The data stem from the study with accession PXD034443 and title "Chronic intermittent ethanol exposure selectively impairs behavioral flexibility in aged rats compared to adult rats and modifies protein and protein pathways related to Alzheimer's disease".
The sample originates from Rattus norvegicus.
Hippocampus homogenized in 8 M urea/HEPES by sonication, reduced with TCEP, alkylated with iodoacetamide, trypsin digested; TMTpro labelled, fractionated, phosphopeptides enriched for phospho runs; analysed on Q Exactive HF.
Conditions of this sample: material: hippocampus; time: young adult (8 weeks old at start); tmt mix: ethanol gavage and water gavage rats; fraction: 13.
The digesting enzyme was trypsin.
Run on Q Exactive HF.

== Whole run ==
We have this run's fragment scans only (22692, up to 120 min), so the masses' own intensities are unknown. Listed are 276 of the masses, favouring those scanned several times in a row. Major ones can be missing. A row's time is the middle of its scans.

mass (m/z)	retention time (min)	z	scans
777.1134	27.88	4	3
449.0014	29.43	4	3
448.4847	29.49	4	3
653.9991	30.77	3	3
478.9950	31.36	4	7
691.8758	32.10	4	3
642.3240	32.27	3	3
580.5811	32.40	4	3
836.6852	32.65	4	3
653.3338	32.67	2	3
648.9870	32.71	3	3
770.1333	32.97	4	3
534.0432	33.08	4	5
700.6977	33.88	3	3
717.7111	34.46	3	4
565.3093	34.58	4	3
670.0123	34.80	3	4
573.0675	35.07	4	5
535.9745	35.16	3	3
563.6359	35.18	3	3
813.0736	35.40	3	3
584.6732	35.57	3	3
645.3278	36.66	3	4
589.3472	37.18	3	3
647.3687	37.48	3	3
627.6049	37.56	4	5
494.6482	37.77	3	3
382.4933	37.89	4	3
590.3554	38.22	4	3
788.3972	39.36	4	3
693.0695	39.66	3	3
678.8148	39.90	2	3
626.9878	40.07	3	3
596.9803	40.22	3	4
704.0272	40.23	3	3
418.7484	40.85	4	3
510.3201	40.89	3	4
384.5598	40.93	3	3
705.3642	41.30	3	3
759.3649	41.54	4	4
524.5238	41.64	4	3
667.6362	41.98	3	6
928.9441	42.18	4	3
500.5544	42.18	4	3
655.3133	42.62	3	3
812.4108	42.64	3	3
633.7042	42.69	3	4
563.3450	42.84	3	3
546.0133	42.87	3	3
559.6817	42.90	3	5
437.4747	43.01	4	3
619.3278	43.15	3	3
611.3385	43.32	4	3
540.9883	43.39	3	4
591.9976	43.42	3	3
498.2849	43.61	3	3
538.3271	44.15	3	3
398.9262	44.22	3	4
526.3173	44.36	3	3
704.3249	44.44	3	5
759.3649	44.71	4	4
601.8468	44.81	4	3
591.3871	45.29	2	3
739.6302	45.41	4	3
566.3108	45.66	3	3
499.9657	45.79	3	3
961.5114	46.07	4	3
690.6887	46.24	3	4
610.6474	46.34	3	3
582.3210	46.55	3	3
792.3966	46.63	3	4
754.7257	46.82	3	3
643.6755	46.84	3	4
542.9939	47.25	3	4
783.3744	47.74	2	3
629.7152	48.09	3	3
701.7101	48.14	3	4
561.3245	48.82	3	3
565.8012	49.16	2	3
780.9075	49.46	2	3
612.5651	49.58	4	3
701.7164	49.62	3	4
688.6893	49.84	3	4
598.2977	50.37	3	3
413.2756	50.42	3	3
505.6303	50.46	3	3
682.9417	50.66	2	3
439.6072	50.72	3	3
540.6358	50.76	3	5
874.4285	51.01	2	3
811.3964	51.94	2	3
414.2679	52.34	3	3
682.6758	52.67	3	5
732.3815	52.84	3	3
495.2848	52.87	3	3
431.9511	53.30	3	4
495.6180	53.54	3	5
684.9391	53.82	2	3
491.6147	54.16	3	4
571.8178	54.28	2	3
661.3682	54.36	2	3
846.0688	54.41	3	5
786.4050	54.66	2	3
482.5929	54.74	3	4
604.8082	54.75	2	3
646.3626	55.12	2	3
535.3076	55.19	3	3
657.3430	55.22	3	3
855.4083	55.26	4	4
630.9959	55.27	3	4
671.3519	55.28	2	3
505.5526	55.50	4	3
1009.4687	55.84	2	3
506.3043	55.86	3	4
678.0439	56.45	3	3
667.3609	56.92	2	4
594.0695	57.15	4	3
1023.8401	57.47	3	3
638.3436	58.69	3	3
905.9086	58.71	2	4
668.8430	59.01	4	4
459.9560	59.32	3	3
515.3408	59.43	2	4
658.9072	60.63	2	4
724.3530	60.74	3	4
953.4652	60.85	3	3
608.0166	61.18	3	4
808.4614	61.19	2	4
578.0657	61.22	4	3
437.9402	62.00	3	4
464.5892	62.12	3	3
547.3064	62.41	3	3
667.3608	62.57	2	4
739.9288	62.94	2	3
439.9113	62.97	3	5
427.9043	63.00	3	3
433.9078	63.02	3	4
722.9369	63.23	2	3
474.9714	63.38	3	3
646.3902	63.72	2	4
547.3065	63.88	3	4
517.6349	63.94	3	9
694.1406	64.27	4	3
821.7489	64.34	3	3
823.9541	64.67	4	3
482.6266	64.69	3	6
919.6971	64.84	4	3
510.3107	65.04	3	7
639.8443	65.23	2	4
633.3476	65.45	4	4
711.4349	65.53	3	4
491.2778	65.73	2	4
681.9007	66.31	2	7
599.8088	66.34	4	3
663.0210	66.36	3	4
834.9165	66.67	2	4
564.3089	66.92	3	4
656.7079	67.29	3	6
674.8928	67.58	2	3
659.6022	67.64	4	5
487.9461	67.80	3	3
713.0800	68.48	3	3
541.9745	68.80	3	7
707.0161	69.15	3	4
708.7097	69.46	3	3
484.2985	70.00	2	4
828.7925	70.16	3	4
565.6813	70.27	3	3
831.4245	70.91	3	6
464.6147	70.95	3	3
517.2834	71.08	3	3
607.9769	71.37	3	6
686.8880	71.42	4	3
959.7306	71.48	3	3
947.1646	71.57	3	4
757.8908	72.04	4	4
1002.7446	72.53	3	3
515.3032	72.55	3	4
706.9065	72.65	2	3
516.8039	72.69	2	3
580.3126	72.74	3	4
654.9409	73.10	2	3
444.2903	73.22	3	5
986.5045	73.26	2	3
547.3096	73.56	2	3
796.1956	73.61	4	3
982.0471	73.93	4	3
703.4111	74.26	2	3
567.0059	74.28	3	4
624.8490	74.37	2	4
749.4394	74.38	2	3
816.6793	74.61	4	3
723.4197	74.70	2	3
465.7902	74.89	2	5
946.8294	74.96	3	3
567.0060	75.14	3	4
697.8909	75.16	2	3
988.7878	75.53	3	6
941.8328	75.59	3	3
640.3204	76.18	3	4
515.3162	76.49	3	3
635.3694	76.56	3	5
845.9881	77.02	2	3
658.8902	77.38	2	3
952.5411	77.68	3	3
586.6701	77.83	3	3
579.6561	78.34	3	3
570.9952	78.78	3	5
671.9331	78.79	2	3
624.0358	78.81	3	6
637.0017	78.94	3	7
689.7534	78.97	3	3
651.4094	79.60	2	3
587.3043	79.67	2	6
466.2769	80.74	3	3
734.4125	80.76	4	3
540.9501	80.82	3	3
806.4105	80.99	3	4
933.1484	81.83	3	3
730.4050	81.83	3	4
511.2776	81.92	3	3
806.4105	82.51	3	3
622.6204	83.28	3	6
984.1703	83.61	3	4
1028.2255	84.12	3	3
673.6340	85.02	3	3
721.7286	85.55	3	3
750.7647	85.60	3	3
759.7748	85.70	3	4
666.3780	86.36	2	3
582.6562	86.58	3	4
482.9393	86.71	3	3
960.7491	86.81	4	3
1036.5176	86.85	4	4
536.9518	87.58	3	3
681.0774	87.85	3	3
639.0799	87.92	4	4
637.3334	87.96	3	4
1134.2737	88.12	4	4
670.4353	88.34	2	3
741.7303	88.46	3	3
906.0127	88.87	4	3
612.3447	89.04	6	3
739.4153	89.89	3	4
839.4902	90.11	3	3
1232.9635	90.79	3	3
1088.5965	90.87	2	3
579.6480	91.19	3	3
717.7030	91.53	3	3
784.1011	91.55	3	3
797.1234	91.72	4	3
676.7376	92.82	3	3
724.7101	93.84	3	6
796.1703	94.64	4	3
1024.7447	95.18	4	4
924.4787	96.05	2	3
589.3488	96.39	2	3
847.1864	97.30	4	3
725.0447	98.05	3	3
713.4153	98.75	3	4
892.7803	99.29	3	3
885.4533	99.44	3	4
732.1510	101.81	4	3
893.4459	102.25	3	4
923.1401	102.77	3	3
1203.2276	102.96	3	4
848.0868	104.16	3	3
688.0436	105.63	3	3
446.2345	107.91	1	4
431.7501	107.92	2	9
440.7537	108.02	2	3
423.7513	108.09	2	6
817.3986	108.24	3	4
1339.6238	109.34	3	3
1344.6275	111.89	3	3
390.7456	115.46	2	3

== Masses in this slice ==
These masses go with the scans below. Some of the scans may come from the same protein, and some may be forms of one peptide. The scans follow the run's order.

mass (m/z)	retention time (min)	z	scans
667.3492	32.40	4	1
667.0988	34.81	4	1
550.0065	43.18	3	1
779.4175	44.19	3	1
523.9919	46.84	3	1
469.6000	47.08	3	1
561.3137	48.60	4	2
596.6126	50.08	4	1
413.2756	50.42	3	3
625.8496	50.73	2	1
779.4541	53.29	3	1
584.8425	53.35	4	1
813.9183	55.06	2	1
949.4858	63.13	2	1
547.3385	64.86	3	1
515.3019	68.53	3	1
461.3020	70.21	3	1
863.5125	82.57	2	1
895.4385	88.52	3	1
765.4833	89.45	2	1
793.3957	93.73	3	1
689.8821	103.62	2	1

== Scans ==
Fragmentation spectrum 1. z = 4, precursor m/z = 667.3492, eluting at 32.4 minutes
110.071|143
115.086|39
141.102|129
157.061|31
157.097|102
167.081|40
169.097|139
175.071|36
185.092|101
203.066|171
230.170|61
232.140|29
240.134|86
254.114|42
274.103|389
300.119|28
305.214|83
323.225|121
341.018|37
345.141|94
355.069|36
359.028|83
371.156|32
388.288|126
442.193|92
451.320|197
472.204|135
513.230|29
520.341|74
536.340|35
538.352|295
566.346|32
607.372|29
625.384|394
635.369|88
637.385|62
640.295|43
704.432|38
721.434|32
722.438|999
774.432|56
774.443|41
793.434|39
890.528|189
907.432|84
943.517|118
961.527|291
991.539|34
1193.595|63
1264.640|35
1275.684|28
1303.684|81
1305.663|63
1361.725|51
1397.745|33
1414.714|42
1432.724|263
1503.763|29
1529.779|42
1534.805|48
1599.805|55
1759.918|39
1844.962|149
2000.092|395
Candidate peptides: no reliable match

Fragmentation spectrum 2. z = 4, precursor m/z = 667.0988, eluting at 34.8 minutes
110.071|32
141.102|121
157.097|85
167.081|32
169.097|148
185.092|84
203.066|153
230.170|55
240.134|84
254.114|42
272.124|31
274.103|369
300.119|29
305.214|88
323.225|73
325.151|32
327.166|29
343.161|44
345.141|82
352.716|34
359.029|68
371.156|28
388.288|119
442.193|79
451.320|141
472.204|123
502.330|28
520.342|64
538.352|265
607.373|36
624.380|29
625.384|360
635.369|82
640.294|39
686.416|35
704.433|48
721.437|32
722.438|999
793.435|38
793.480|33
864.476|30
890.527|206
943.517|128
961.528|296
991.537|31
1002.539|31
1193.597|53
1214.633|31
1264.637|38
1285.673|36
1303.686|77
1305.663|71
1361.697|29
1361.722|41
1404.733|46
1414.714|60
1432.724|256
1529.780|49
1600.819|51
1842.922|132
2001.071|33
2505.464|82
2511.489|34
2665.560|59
Candidate peptides: not identified

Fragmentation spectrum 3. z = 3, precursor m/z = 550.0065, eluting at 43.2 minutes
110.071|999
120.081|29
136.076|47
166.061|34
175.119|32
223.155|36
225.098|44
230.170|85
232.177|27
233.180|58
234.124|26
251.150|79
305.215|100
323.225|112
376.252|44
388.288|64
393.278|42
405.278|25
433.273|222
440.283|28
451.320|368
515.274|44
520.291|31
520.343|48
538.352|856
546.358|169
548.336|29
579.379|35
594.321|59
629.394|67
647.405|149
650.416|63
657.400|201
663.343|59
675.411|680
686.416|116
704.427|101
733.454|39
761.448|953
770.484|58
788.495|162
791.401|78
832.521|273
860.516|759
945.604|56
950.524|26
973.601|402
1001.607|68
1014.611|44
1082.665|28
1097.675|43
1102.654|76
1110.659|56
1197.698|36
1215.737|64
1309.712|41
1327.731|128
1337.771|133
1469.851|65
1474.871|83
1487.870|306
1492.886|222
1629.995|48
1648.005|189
Candidate peptides:
1) [TMTpro]-QLTGGVLHSK[TMTpro], 99%
Peak assignments:
Imm-H 110.071
b_5 761.448
y_2 538.352
b_6 860.516
y_3 675.411
b_7 973.601
y_1 451.320
a_6 832.521
b_1 433.273
y_3-H2O 657.400
parent 1648.005
b_2 546.358
y_4 788.495
b_3 647.405
b_4-H2O 686.416
b_4 704.427
cleaved tag 305.215
int(LH) 251.150
y_8 1102.654
y_7 1001.607
b_3-H2O 629.394
y_9 1215.737
y_4-H2O 770.484
a_7 945.604
b_8 1110.659
y_2-H2O 520.343
int(HS) 225.098
a_5 733.454
int(LH-CO) 223.155
b_9 1197.698
a_8 1082.665
a_1 405.278

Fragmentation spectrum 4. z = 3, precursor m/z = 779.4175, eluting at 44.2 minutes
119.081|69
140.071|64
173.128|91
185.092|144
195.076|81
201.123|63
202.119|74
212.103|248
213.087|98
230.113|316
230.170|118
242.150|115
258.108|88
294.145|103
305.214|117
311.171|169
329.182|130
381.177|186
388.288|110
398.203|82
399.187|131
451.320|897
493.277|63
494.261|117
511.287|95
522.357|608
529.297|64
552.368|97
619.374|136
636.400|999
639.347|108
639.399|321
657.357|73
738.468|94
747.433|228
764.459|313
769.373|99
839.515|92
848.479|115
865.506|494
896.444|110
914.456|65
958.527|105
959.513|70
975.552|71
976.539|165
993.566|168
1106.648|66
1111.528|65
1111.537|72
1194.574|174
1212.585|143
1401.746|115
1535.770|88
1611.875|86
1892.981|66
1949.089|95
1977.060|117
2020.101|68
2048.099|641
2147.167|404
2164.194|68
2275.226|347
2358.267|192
Candidate peptides:
1) QTVSLQEQNTTLQTQNAK[TMTpro], 99%
Peak assignments:
y_3 636.400
y_1 451.320
y_2 522.357
y_5 865.506
b_2 230.113
y_4 764.459
b_2-H2O 212.103
y_4-NH3 747.433
b_3-H2O 311.171
y_6 993.566
y_6-NH3 976.539
b_11-H2O 1212.585
y_3-NH3 619.374
b_4-NH3 399.187
b_3 329.182
cleaved tag 305.214
int(LQ) 242.150
y_5-NH3 848.479
b_8-H2O 896.444
b_6-H2O 639.347
b_7-NH3 769.373
b_2-NH3 213.087
b_5-H2O 511.287
int(TV-CO) 173.128
int(QE) 258.108
b_4-H2O 398.203
a_2 202.119
b_6 657.357
b_10-H2O 1111.537
y_6-H2O 975.552
y_7 1106.648
b_8 914.456
b_5 529.297
int(TV) 201.123

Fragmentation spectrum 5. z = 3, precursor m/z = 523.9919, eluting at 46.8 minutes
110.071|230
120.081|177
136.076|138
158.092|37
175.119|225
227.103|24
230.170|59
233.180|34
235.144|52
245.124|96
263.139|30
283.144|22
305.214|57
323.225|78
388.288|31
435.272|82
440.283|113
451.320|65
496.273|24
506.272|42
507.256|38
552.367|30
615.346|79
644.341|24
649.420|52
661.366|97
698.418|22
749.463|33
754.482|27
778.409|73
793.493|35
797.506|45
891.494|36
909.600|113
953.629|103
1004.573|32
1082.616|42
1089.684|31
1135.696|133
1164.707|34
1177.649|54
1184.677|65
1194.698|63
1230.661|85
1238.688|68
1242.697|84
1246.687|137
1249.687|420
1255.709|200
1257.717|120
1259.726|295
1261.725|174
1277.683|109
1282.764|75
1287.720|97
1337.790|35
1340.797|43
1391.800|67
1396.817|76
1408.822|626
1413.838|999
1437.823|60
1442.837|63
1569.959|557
Candidate peptides:
1) [TMTpro]-TAK[TMTpro]PEFLR, 90%
Peak assignments:
parent 1569.959
y_1 175.119
Imm-F 120.081
b_5 1135.696
b_3 909.600
y_5 661.366
y_3 435.272
b_6 1282.764
cleaved tag 305.214
y_1-NH3 158.092
y_7 1164.707
y_5-NH3 644.341

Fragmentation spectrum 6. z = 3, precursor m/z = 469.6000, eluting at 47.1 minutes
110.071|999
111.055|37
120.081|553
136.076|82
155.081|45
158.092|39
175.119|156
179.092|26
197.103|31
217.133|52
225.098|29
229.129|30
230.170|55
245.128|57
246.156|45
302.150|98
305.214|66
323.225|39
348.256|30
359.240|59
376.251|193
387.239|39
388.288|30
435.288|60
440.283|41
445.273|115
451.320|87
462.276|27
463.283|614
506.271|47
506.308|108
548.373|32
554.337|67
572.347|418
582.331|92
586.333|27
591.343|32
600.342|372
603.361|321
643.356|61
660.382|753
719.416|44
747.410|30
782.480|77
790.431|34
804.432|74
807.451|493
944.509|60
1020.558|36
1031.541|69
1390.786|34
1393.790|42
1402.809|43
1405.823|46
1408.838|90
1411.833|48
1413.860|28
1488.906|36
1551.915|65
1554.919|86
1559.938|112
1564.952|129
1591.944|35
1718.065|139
Candidate peptides:
1) [TMTpro]-ASHFGPFIAR, 99%
Peak assignments:
Imm-H 110.071
y_6 660.382
b_2 463.283
Imm-F 120.081
y_7 807.451
a_3 572.347
b_3 600.342
y_5 603.361
b_1 376.251
y_1 175.119
b_2-H2O 445.273
y_4 506.308
int(FGP) 302.150
b_3-H2O 582.331
b_5 804.432
y_9 1031.541
cleaved tag 305.214
y_6-NH3 643.356
y_8 944.509
a_2 435.288
y_3 359.240
int(PF) 245.128
int(PF-CO) 217.133
int(GP) 155.081
y_2 246.156
a_4 719.416
y_1-NH3 158.092
y_7-NH3 790.431
int(SH-CO) 197.103
a_1 348.256
b_4 747.410
y_2-NH3 229.129
int(SH) 225.098
y_5-NH3 586.333

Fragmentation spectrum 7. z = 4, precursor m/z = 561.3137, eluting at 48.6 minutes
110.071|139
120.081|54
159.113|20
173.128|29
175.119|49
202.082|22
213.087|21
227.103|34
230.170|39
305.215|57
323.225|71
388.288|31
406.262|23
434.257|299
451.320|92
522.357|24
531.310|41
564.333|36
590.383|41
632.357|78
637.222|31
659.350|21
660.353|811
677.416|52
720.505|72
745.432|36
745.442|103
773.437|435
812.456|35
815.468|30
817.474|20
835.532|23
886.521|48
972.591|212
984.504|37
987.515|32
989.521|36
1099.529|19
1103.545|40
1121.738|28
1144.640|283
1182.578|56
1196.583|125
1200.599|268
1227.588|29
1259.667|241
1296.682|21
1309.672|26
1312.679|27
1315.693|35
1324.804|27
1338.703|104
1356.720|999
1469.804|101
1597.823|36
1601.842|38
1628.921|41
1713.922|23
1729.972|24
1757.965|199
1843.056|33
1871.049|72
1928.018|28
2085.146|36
Candidate peptides:
1) [TMTpro]-EPEILPDGDHDLK[TMTpro]R, 99%
Peak assignments:
y_9 1356.720
b_3 660.353
b_4 773.437
b_1 434.257
y_7 1144.640
y_8 1259.667
y_5 972.591
Imm-H 110.071
y_9-H2O 1338.703
a_4 745.442
y_10 1469.804
a_3 632.357
y_3 720.505
cleaved tag 305.215
y_1 175.119
b_5 886.521
b_2 531.310
int(PE) 227.103
int(PDGDHD) 637.222
a_1 406.262
y_4 835.532
int(PD) 213.087

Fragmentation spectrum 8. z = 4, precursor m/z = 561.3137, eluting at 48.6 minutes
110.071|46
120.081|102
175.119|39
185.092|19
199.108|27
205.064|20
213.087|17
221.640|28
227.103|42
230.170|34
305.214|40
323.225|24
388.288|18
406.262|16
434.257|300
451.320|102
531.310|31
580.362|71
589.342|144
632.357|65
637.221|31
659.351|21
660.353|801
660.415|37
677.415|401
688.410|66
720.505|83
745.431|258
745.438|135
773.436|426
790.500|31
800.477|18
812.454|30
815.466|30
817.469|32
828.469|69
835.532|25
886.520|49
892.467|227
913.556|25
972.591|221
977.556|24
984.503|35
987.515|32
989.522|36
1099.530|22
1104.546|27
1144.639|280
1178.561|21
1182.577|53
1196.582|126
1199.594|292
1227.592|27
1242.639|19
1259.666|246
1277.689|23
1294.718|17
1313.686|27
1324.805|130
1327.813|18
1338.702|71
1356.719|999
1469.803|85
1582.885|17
Same precursor as scan 7 and at about the same time. The peaks in common include that scan's y_1, y_3, y_4, y_5, y_7, y_8, y_9 and y_10.
Candidate peptides:
1) [TMTpro]-EPEILPDGDHDLK[TMTpro]R, 99%
Peak assignments:
y_9 1356.719
b_3 660.353
b_4 773.436
b_1 434.257
y_7 1144.639
y_8 1259.666
y_5 972.591
a_4 745.438
y_10 1469.803
y_3 720.505
y_9-H2O 1338.702
a_3 632.357
b_5 886.520
Imm-H 110.071
int(PE) 227.103
cleaved tag 305.214
y_1 175.119
b_2 531.310
int(PDGDHD) 637.221
int(PE-CO) 199.108
y_4 835.532
int(PD-CO) 185.092
y_8-NH3 1242.639
int(PD) 213.087
y_11 1582.885
a_1 406.262

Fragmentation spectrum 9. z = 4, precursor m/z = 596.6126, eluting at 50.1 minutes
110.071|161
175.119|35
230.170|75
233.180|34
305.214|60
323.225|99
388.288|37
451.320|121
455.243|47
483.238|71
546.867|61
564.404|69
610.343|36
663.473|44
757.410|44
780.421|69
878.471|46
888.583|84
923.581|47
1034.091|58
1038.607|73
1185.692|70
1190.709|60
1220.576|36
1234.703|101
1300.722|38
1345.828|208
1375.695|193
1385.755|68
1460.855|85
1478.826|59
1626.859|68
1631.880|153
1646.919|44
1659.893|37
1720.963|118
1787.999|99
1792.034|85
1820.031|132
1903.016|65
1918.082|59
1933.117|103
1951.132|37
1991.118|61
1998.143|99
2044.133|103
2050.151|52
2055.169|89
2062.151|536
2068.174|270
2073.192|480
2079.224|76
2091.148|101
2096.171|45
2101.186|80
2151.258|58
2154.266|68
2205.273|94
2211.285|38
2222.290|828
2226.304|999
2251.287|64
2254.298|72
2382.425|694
Candidate peptides:
1) [TMTpro]-K[TMTpro]ADDGRPFPQVIK[TMTpro], 99%
Peak assignments:
y_9 1345.828
b_11 1820.031
y_1 451.320
b_10 1720.963
b_12 1933.117
b_6-NH3 1234.703
y_10 1460.855
a_11 1792.034
y_5 888.583
b_4 1038.607
y_2 564.404
cleaved tag 305.214
b_8-NH3 1478.826
b_3 923.581
y_3 663.473
y_12 1646.919

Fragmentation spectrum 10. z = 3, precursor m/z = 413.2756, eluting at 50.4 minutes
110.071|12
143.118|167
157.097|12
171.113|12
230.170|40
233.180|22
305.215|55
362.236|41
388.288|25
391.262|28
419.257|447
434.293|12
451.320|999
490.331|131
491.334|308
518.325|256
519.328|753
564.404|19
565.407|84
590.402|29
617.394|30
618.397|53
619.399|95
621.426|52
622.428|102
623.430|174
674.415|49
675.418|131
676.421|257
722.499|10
Candidate peptides:
1) [TMTpro]-GGVVGIK[TMTpro], 99%
Peak assignments:
y_1 451.320
b_2 419.257
b_3 518.325
int(GI-CO) 143.118
a_3 490.331
cleaved tag 305.215
y_3 621.426
b_5 674.415
b_1 362.236
b_4 617.394
a_2 391.262
y_2 564.404
int(GI) 171.113
int(GV) 157.097
y_1-NH3 434.293

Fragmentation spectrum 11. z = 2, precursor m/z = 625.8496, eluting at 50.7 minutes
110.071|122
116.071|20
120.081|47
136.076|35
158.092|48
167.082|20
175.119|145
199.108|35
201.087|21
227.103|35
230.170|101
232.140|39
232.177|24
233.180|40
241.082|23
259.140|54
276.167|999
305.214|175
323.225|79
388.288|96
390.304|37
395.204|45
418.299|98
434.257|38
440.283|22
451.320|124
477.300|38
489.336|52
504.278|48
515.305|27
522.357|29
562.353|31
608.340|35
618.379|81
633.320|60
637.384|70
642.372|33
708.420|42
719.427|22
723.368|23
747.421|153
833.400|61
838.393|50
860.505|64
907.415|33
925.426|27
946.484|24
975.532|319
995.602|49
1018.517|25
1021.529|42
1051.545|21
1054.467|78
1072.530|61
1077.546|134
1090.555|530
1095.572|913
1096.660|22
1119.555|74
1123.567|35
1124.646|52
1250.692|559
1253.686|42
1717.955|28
Candidate peptides:
1) [TMTpro]-LAEELDTR, 99%
Peak assignments:
y_2 276.167
parent 1250.692
b_6 975.532
cleaved tag 305.214
b_4 747.421
y_1 175.119
b_1 418.299
b_3 618.379
b_5 860.505
y_7 833.400
y_5 633.320
y_2-NH3 259.140
b_2 489.336
y_4 504.278
y_1-NH3 158.092
a_1 390.304
a_4 719.427

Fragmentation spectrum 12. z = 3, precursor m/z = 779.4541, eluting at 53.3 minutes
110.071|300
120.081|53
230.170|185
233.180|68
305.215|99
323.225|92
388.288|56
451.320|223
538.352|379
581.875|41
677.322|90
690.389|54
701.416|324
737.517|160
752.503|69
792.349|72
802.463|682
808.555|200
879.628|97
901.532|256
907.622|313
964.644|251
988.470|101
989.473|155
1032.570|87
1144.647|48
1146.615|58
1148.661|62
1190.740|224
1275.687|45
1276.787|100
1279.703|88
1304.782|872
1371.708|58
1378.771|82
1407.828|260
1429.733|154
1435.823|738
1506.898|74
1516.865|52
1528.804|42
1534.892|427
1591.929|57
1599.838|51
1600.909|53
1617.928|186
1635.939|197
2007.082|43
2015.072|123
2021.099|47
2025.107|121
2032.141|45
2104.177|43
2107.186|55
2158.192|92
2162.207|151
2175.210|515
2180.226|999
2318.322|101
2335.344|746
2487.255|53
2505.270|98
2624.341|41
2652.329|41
Candidate peptides:
1) [TMTpro]-K[TMTpro]AVGPENMVTYSK[TMTpro], 99%
Peak assignments:
b_7 1304.782
b_8 1435.823
y_4 802.463
b_9 1534.892
y_2 538.352
y_3 701.416
b_3 907.622
a_8 1407.828
y_5 901.532
b_4 964.644
b_6 1190.740
y_1 451.320
b_2 808.555
b_10 1635.939
b_10-H2O 1617.928
b_1 737.517
y_10 1429.733
a_7 1276.787
cleaved tag 305.215
a_3 879.628
y_6 1032.570
a_9 1506.898
y_7 1146.615
y_12 1599.838
y_11 1528.804

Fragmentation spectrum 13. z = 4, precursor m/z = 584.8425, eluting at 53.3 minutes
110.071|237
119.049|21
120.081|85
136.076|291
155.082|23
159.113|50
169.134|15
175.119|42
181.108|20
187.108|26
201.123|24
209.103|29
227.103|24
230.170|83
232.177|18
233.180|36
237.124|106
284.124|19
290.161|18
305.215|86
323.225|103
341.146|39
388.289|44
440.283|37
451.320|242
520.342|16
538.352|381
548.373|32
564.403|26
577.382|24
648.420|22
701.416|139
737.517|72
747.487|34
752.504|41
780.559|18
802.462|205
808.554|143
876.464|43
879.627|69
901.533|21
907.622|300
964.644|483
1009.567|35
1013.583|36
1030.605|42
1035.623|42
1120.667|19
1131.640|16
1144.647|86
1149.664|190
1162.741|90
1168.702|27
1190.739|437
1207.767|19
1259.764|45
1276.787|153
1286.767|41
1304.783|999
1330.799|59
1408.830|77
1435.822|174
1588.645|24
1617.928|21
The same neutral mass as scan 12, in a different charge state and at about the same time. Shared peaks include scan 12's b_6, b_7, b_8, y_1, y_2, y_3, y_4 and y_5.
Candidate peptides:
1) [TMTpro]-K[TMTpro]AVGPENMVTYSK[TMTpro], 99%
Peak assignments:
b_7 1304.783
b_4 964.644
b_6 1190.739
y_2 538.352
b_3 907.622
Imm-Y 136.076
y_1 451.320
y_4 802.462
b_8 1435.822
a_7 1276.787
b_2 808.554
y_3 701.416
a_6 1162.741
cleaved tag 305.215
b_1 737.517
a_3 879.627
b_7-H2O 1286.767
int(PEN) 341.146
int(PE) 227.103
int(VT) 201.123
int(GP) 155.082
y_5 901.533
b_10-H2O 1617.928
int(GPE) 284.124
a_2 780.559
y_2-H2O 520.342

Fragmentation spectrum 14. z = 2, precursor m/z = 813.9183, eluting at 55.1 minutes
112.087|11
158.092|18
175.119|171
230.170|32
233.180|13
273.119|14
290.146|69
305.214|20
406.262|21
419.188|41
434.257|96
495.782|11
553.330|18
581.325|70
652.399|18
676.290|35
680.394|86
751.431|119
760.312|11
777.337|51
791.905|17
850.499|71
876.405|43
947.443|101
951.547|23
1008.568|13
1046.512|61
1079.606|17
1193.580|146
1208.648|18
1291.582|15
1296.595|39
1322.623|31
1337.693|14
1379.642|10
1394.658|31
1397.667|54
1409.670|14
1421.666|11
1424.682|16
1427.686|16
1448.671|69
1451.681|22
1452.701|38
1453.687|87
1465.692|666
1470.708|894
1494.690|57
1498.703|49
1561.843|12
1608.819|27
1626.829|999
Candidate peptides:
1) [TMTpro]-EFVAVTGAEEDR, 99%
Peak assignments:
parent 1626.829
y_1 175.119
y_11 1193.580
b_4 751.431
y_9 947.443
b_1 434.257
b_3 680.394
b_5 850.499
b_2 581.325
y_2 290.146
y_10 1046.512
y_7 777.337
y_8 876.405
y_3 419.188
y_6 676.290
b_6 951.547
a_1 406.262
cleaved tag 305.214
y_1-NH3 158.092
a_3 652.399
a_2 553.330
b_9 1208.648
b_8 1079.606
b_10 1337.693
y_2-NH3 273.119
b_7 1008.568
y_7-NH3 760.312
Imm-R-NH3 112.087

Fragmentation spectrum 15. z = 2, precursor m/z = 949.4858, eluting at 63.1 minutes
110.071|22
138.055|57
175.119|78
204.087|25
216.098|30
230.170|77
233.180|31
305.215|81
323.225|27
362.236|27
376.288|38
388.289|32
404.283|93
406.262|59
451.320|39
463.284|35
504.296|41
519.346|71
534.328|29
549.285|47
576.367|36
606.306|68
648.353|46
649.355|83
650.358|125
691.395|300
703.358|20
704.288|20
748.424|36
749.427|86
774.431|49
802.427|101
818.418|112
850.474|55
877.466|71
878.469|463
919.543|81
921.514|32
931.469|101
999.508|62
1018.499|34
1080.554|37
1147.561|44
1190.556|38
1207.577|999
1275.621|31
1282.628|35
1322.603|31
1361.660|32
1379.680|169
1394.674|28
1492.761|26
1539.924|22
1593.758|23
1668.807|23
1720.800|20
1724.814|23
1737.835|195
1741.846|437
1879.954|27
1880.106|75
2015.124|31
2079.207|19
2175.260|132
Candidate peptides:
1) [TMTpro]-GTLDPYEGQEVMVR, 99%
Peak assignments:
y_10 1207.577
b_4 691.395
y_7 818.418
cleaved tag 305.215
y_1 175.119
y_4 504.296
y_10-NH3 1190.556
b_7 1080.554
b_3 576.367
b_2 463.284
y_11 1322.603
b_10 1394.674
b_1 362.236
int(PYEGQE) 704.288

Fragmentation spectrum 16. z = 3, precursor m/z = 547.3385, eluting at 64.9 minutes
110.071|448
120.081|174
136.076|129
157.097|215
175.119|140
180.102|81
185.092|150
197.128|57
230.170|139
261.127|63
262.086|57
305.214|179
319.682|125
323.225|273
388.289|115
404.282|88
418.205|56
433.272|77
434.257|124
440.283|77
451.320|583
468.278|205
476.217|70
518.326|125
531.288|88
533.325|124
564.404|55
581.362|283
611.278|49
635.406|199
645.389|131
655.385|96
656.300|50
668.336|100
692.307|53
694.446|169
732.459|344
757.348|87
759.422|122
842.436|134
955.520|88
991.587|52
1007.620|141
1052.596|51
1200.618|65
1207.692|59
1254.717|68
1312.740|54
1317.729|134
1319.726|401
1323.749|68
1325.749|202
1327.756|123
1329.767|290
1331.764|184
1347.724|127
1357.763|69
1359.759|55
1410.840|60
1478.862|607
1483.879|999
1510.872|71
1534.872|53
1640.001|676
Candidate peptides:
1) [TMTpro]-QSLVDK[TMTpro]VSR, 30%
Peak assignments:
parent 1640.001
b_4 732.459
cleaved tag 305.214
y_6 1007.620
y_1 175.119
b_1 433.272

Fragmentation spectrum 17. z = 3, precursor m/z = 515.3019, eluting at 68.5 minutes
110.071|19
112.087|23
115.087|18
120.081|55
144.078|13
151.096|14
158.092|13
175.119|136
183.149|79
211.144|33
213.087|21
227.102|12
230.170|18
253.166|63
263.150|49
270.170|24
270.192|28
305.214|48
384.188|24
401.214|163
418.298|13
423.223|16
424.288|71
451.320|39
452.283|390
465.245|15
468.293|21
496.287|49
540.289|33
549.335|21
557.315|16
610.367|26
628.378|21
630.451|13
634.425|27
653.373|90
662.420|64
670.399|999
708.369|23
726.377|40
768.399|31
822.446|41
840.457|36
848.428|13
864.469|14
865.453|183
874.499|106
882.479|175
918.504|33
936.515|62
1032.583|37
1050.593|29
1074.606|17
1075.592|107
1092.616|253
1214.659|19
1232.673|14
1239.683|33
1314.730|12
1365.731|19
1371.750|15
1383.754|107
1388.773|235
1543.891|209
Candidate peptides:
1) [TMTpro]-FPIPDLRPER, 99%
Peak assignments:
y_5 670.399
b_1 452.283
y_9 1092.616
parent 1543.891
y_7-NH3 865.453
y_7 882.479
y_3 401.214
y_1 175.119
y_9-NH3 1075.592
b_5 874.499
y_5-NH3 653.373
int(PI-CO) 183.149
a_1 424.288
b_3 662.420
Imm-F 120.081
int(LRPE) 496.287
cleaved tag 305.214
int(PI) 211.144
y_4-NH3 540.289
y_6-NH3 768.399
int(LR) 270.192
a_3 634.425
y_3-NH3 384.188
int(PDLRPE) 708.369
Imm-R-NH3 112.087
b_2 549.335
int(PD) 213.087
y_9-H2O 1074.606
int(PIPD) 423.223
y_4 557.315
y_7-H2O 864.469
y_1-NH3 158.092
int(PE) 227.102

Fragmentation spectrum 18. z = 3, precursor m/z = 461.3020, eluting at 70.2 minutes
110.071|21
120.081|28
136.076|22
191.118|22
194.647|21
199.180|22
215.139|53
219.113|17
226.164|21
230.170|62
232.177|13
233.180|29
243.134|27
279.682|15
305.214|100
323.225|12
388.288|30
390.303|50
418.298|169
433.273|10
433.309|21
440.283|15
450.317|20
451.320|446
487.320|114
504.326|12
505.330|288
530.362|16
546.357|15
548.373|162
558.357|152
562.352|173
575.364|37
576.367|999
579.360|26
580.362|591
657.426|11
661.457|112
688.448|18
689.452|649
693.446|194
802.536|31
Candidate peptides:
1) [TMTpro]-ISAIIEK[TMTpro], 99%
Peak assignments:
b_3 576.367
b_4 689.452
y_2 580.362
y_1 451.320
b_2 505.330
y_3 693.446
y_2-H2O 562.352
b_1 418.298
a_3 548.373
b_3-H2O 558.357
b_2-H2O 487.320
a_4 661.457
cleaved tag 305.214
int(IE-CO) 215.139
a_1 390.303
b_5 802.536
int(IE) 243.134
y_1^2 226.164
y_1-H2O 433.309

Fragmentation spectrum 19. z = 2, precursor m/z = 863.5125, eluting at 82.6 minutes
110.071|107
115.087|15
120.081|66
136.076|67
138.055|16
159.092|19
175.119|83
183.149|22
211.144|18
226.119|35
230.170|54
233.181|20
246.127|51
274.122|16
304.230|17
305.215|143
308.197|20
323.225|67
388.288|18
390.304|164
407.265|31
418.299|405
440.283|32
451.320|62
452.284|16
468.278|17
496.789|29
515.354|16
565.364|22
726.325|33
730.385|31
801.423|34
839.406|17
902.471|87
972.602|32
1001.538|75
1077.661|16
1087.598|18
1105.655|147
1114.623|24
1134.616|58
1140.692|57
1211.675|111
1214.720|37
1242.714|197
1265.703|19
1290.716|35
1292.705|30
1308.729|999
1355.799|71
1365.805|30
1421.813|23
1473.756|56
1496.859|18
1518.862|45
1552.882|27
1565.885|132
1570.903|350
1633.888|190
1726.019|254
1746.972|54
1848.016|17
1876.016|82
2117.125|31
Candidate peptides:
1) [TMTpro]-LPPIVTAGAAAGLDR, 99%
Peak assignments:
y_14 1308.729
b_1 418.299
parent 1726.019
a_1 390.304
cleaved tag 305.215
y_13 1211.675
y_10 902.471
y_1 175.119
y_11 1001.538
y_14-H2O 1290.716
y_9 801.423
y_8 730.385
int(PPIV) 407.265
y_12 1114.623
int(PI-CO) 183.149
int(PPI) 308.197
int(PI) 211.144
b_2 515.354

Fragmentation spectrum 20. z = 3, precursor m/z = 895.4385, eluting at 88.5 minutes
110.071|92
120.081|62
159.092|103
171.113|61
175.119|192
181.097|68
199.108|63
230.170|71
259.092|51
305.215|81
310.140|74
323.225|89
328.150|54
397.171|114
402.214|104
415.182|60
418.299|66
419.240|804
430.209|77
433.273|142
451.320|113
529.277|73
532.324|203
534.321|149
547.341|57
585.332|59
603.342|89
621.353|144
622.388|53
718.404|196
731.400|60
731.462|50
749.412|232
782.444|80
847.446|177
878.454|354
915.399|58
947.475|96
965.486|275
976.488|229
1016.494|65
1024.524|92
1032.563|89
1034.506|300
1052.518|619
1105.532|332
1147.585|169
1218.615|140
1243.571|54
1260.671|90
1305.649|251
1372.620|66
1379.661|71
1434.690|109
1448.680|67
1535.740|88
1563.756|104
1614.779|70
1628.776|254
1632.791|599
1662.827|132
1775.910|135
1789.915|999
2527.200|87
Candidate peptides:
1) [TMTpro]-QTSQESSPTESLEEEWIPFR, 99%
Peak assignments:
y_3 419.240
b_7 1052.518
y_13 1632.791
b_5 878.454
y_8 1105.532
b_7-H2O 1034.506
b_6 965.486
y_10 1305.649
b_4 749.412
y_7 976.488
y_4 532.324
y_5 718.404
y_1 175.119
y_6 847.446
b_2 534.321
b_3 621.353
b_1 433.273
y_9 1218.615
y_11 1434.690
y_3-NH3 402.214
Imm-W 159.092
b_6-H2O 947.475
a_7 1024.524
b_3-H2O 603.342
y_12 1535.740
cleaved tag 305.215
int(PTE-H2O) 310.140
b_10 1379.661
y_13-H2O 1614.779
int(PT-H2O) 181.097
b_11-H2O 1448.680
int(PT) 199.108
Imm-F 120.081
int(PT-CO) 171.113
b_4-H2O 731.400
int(SPTE) 415.182
int(PTE) 328.150
int(EE) 259.092

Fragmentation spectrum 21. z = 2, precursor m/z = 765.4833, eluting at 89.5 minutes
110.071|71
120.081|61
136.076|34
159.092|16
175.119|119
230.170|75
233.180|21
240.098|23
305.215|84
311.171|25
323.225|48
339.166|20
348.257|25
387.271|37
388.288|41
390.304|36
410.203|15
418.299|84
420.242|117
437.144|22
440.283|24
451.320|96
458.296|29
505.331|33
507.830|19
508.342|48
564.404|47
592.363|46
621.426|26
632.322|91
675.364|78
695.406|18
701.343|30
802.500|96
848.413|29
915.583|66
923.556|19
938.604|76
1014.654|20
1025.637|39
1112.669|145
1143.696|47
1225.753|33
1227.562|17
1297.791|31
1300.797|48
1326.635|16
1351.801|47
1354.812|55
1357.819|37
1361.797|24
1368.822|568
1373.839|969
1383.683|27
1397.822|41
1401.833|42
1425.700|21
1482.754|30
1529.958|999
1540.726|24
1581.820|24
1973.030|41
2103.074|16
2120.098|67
Candidate peptides:
1) [TMTpro]-LSSPLIVEIVR, 99%
Peak assignments:
parent 1529.958
y_10 1112.669
y_1 175.119
b_5 802.500
cleaved tag 305.215
b_1 418.299
y_8 938.604
b_6 915.583
b_8 1143.696
b_3 592.363
y_9 1025.637
y_3 387.271
a_1 390.304
b_2 505.331
b_7 1014.654

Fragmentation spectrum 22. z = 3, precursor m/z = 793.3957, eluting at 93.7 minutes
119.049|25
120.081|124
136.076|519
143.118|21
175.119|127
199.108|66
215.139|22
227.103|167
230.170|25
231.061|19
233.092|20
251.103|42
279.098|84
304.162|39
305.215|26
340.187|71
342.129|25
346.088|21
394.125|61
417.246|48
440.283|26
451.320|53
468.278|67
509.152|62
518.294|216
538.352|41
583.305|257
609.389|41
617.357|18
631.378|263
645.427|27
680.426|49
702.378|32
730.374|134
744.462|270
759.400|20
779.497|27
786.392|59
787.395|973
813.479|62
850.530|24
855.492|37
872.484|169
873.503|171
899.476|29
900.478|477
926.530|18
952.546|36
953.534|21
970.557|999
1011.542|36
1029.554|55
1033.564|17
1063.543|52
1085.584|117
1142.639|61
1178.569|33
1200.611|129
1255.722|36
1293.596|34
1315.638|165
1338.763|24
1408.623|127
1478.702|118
Candidate peptides:
1) [TMTpro]-YDFGIYDDDPEIITLER, 99%
Peak assignments:
y_8 970.557
b_4 787.395
Imm-Y 136.076
b_5 900.478
y_6 744.462
y_5 631.378
b_2 583.305
y_4 518.294
y_7 873.503
a_5 872.484
int(PE) 227.103
y_11 1315.638
b_3 730.374
y_10 1200.611
b_9 1408.623
y_1 175.119
Imm-F 120.081
y_12 1478.702
y_9 1085.584
int(YD) 279.098
int(PEI) 340.187
b_1 468.278
int(PE-CO) 199.108
int(YDDD) 509.152
int(YDD) 394.125
b_6 1063.543
y_3 417.246
int(YD-CO) 251.103
y_2 304.162
y_7-H2O 855.492
y_8-H2O 952.546
b_8 1293.596
b_7 1178.569
a_3 702.378
a_1 440.283
cleaved tag 305.215
int(DPE) 342.129
int(IT) 215.139
int(DDD) 346.088
y_8-NH3 953.534
a_4 759.400
int(DD) 231.061

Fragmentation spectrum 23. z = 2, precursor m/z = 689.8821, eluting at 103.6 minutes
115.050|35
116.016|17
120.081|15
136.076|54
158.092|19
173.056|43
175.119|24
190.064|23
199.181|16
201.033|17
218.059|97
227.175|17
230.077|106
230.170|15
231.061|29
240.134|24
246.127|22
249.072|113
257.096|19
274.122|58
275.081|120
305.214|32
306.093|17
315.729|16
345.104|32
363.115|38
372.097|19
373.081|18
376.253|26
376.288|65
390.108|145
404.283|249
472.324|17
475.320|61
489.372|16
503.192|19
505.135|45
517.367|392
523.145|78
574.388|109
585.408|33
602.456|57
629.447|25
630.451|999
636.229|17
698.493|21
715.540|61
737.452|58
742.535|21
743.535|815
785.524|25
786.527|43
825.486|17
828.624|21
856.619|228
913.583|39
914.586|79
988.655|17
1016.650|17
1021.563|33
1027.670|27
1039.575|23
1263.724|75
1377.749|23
Candidate peptides:
1) [TMTpro]-VLLILC[Carbamidomethyl]GGDD, 99%
Peak assignments:
b_3 630.451
b_4 743.535
b_2 517.367
b_1 404.283
b_5 856.619
int(C[Carbamidomethyl]GGD) 390.108
int(C[Carbamidomethyl]GG) 275.081
y_2 249.072
int(GGD) 230.077
int(C[Carbamidomethyl]G) 218.059
y_5 523.145
a_1 376.288
a_4 715.540
int(LC[Carbamidomethyl]) 274.122
a_3 602.456
y_5-H2O 505.135
int(GD) 173.056
y_4 363.115
int(GG) 115.050
cleaved tag 305.214
y_4-H2O 345.104
y_2-H2O 231.061
int(C[Carbamidomethyl]G-CO) 190.064
int(LC[Carbamidomethyl]-CO) 246.127
a_5 828.624
int(LL) 227.175
a_6 988.655
y_3 306.093
y_6 636.229
b_6 1016.650
a_2 489.372
int(LL-CO) 199.181

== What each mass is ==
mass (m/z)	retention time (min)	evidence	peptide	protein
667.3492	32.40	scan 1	unknown	-
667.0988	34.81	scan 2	unknown	-
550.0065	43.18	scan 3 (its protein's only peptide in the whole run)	[TMTpro]-QLTGGVLHSK[TMTpro]	Pld4 (rests on one peptide)
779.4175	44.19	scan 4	QTVSLQEQNTTLQTQNAK[TMTpro]	Ccdc88a
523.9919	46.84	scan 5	[TMTpro]-TAK[TMTpro]PEFLR	Ccdc88a
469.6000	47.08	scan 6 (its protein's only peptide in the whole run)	[TMTpro]-ASHFGPFIAR	Ttpal (rests on one peptide)
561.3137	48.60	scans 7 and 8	[TMTpro]-EPEILPDGDHDLK[TMTpro]R	Aldoa (or a close relative)
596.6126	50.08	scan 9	[TMTpro]-K[TMTpro]ADDGRPFPQVIK[TMTpro]	Aldoa
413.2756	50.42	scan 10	[TMTpro]-GGVVGIK[TMTpro]	Aldoa
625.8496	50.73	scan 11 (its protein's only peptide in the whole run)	[TMTpro]-LAEELDTR	Nedd4 (rests on one peptide)
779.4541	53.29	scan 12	[TMTpro]-K[TMTpro]AVGPENMVTYSK[TMTpro]	Cd200
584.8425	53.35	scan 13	[TMTpro]-K[TMTpro]AVGPENMVTYSK[TMTpro]	Cd200
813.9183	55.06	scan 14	[TMTpro]-EFVAVTGAEEDR	Nsfl1c
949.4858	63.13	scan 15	[TMTpro]-GTLDPYEGQEVMVR	Pafah2
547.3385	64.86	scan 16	[TMTpro]-QSLVDK[TMTpro]VSR (only a guess)	Hectd2, if the peptide is right
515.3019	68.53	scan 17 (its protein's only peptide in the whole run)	[TMTpro]-FPIPDLRPER	Atg2a (rests on one peptide)
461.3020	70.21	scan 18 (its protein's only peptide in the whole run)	[TMTpro]-ISAIIEK[TMTpro]	Ik (rests on one peptide)
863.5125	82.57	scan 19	[TMTpro]-LPPIVTAGAAAGLDR	Hectd2
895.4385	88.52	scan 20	[TMTpro]-QTSQESSPTESLEEEWIPFR	Pafah2
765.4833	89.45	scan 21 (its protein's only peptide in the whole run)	[TMTpro]-LSSPLIVEIVR	Lztr1 (rests on one peptide)
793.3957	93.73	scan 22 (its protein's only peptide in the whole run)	[TMTpro]-YDFGIYDDDPEIITLER	Dnajc10 (rests on one peptide)
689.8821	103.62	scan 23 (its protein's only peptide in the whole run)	[TMTpro]-VLLILC[Carbamidomethyl]GGDD	Anxa4 (rests on one peptide)

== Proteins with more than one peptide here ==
- Scans 4 and 5: 2 peptides of Coiled coil domain containing 88A (Ccdc88a, A0ABK0LW68). These scans cover residues 1089-1106 and 1750-1757 of its 2016 residues.
- Scans 7, 8, 9 and 10: 3 peptides of Fructose-bisphosphate aldolase A (Aldoa, P05065). These scans cover residues 87-99, 102-108 and 188-201 of its 364 residues. 1 of the peptides could also come from a close relative.
- Scans 15 and 20: 2 peptides of Platelet-activating factor acetylhydrolase 2, cytoplasmic (Pafah2, P83006). These scans cover residues 148-167 and 336-349 of its 390 residues.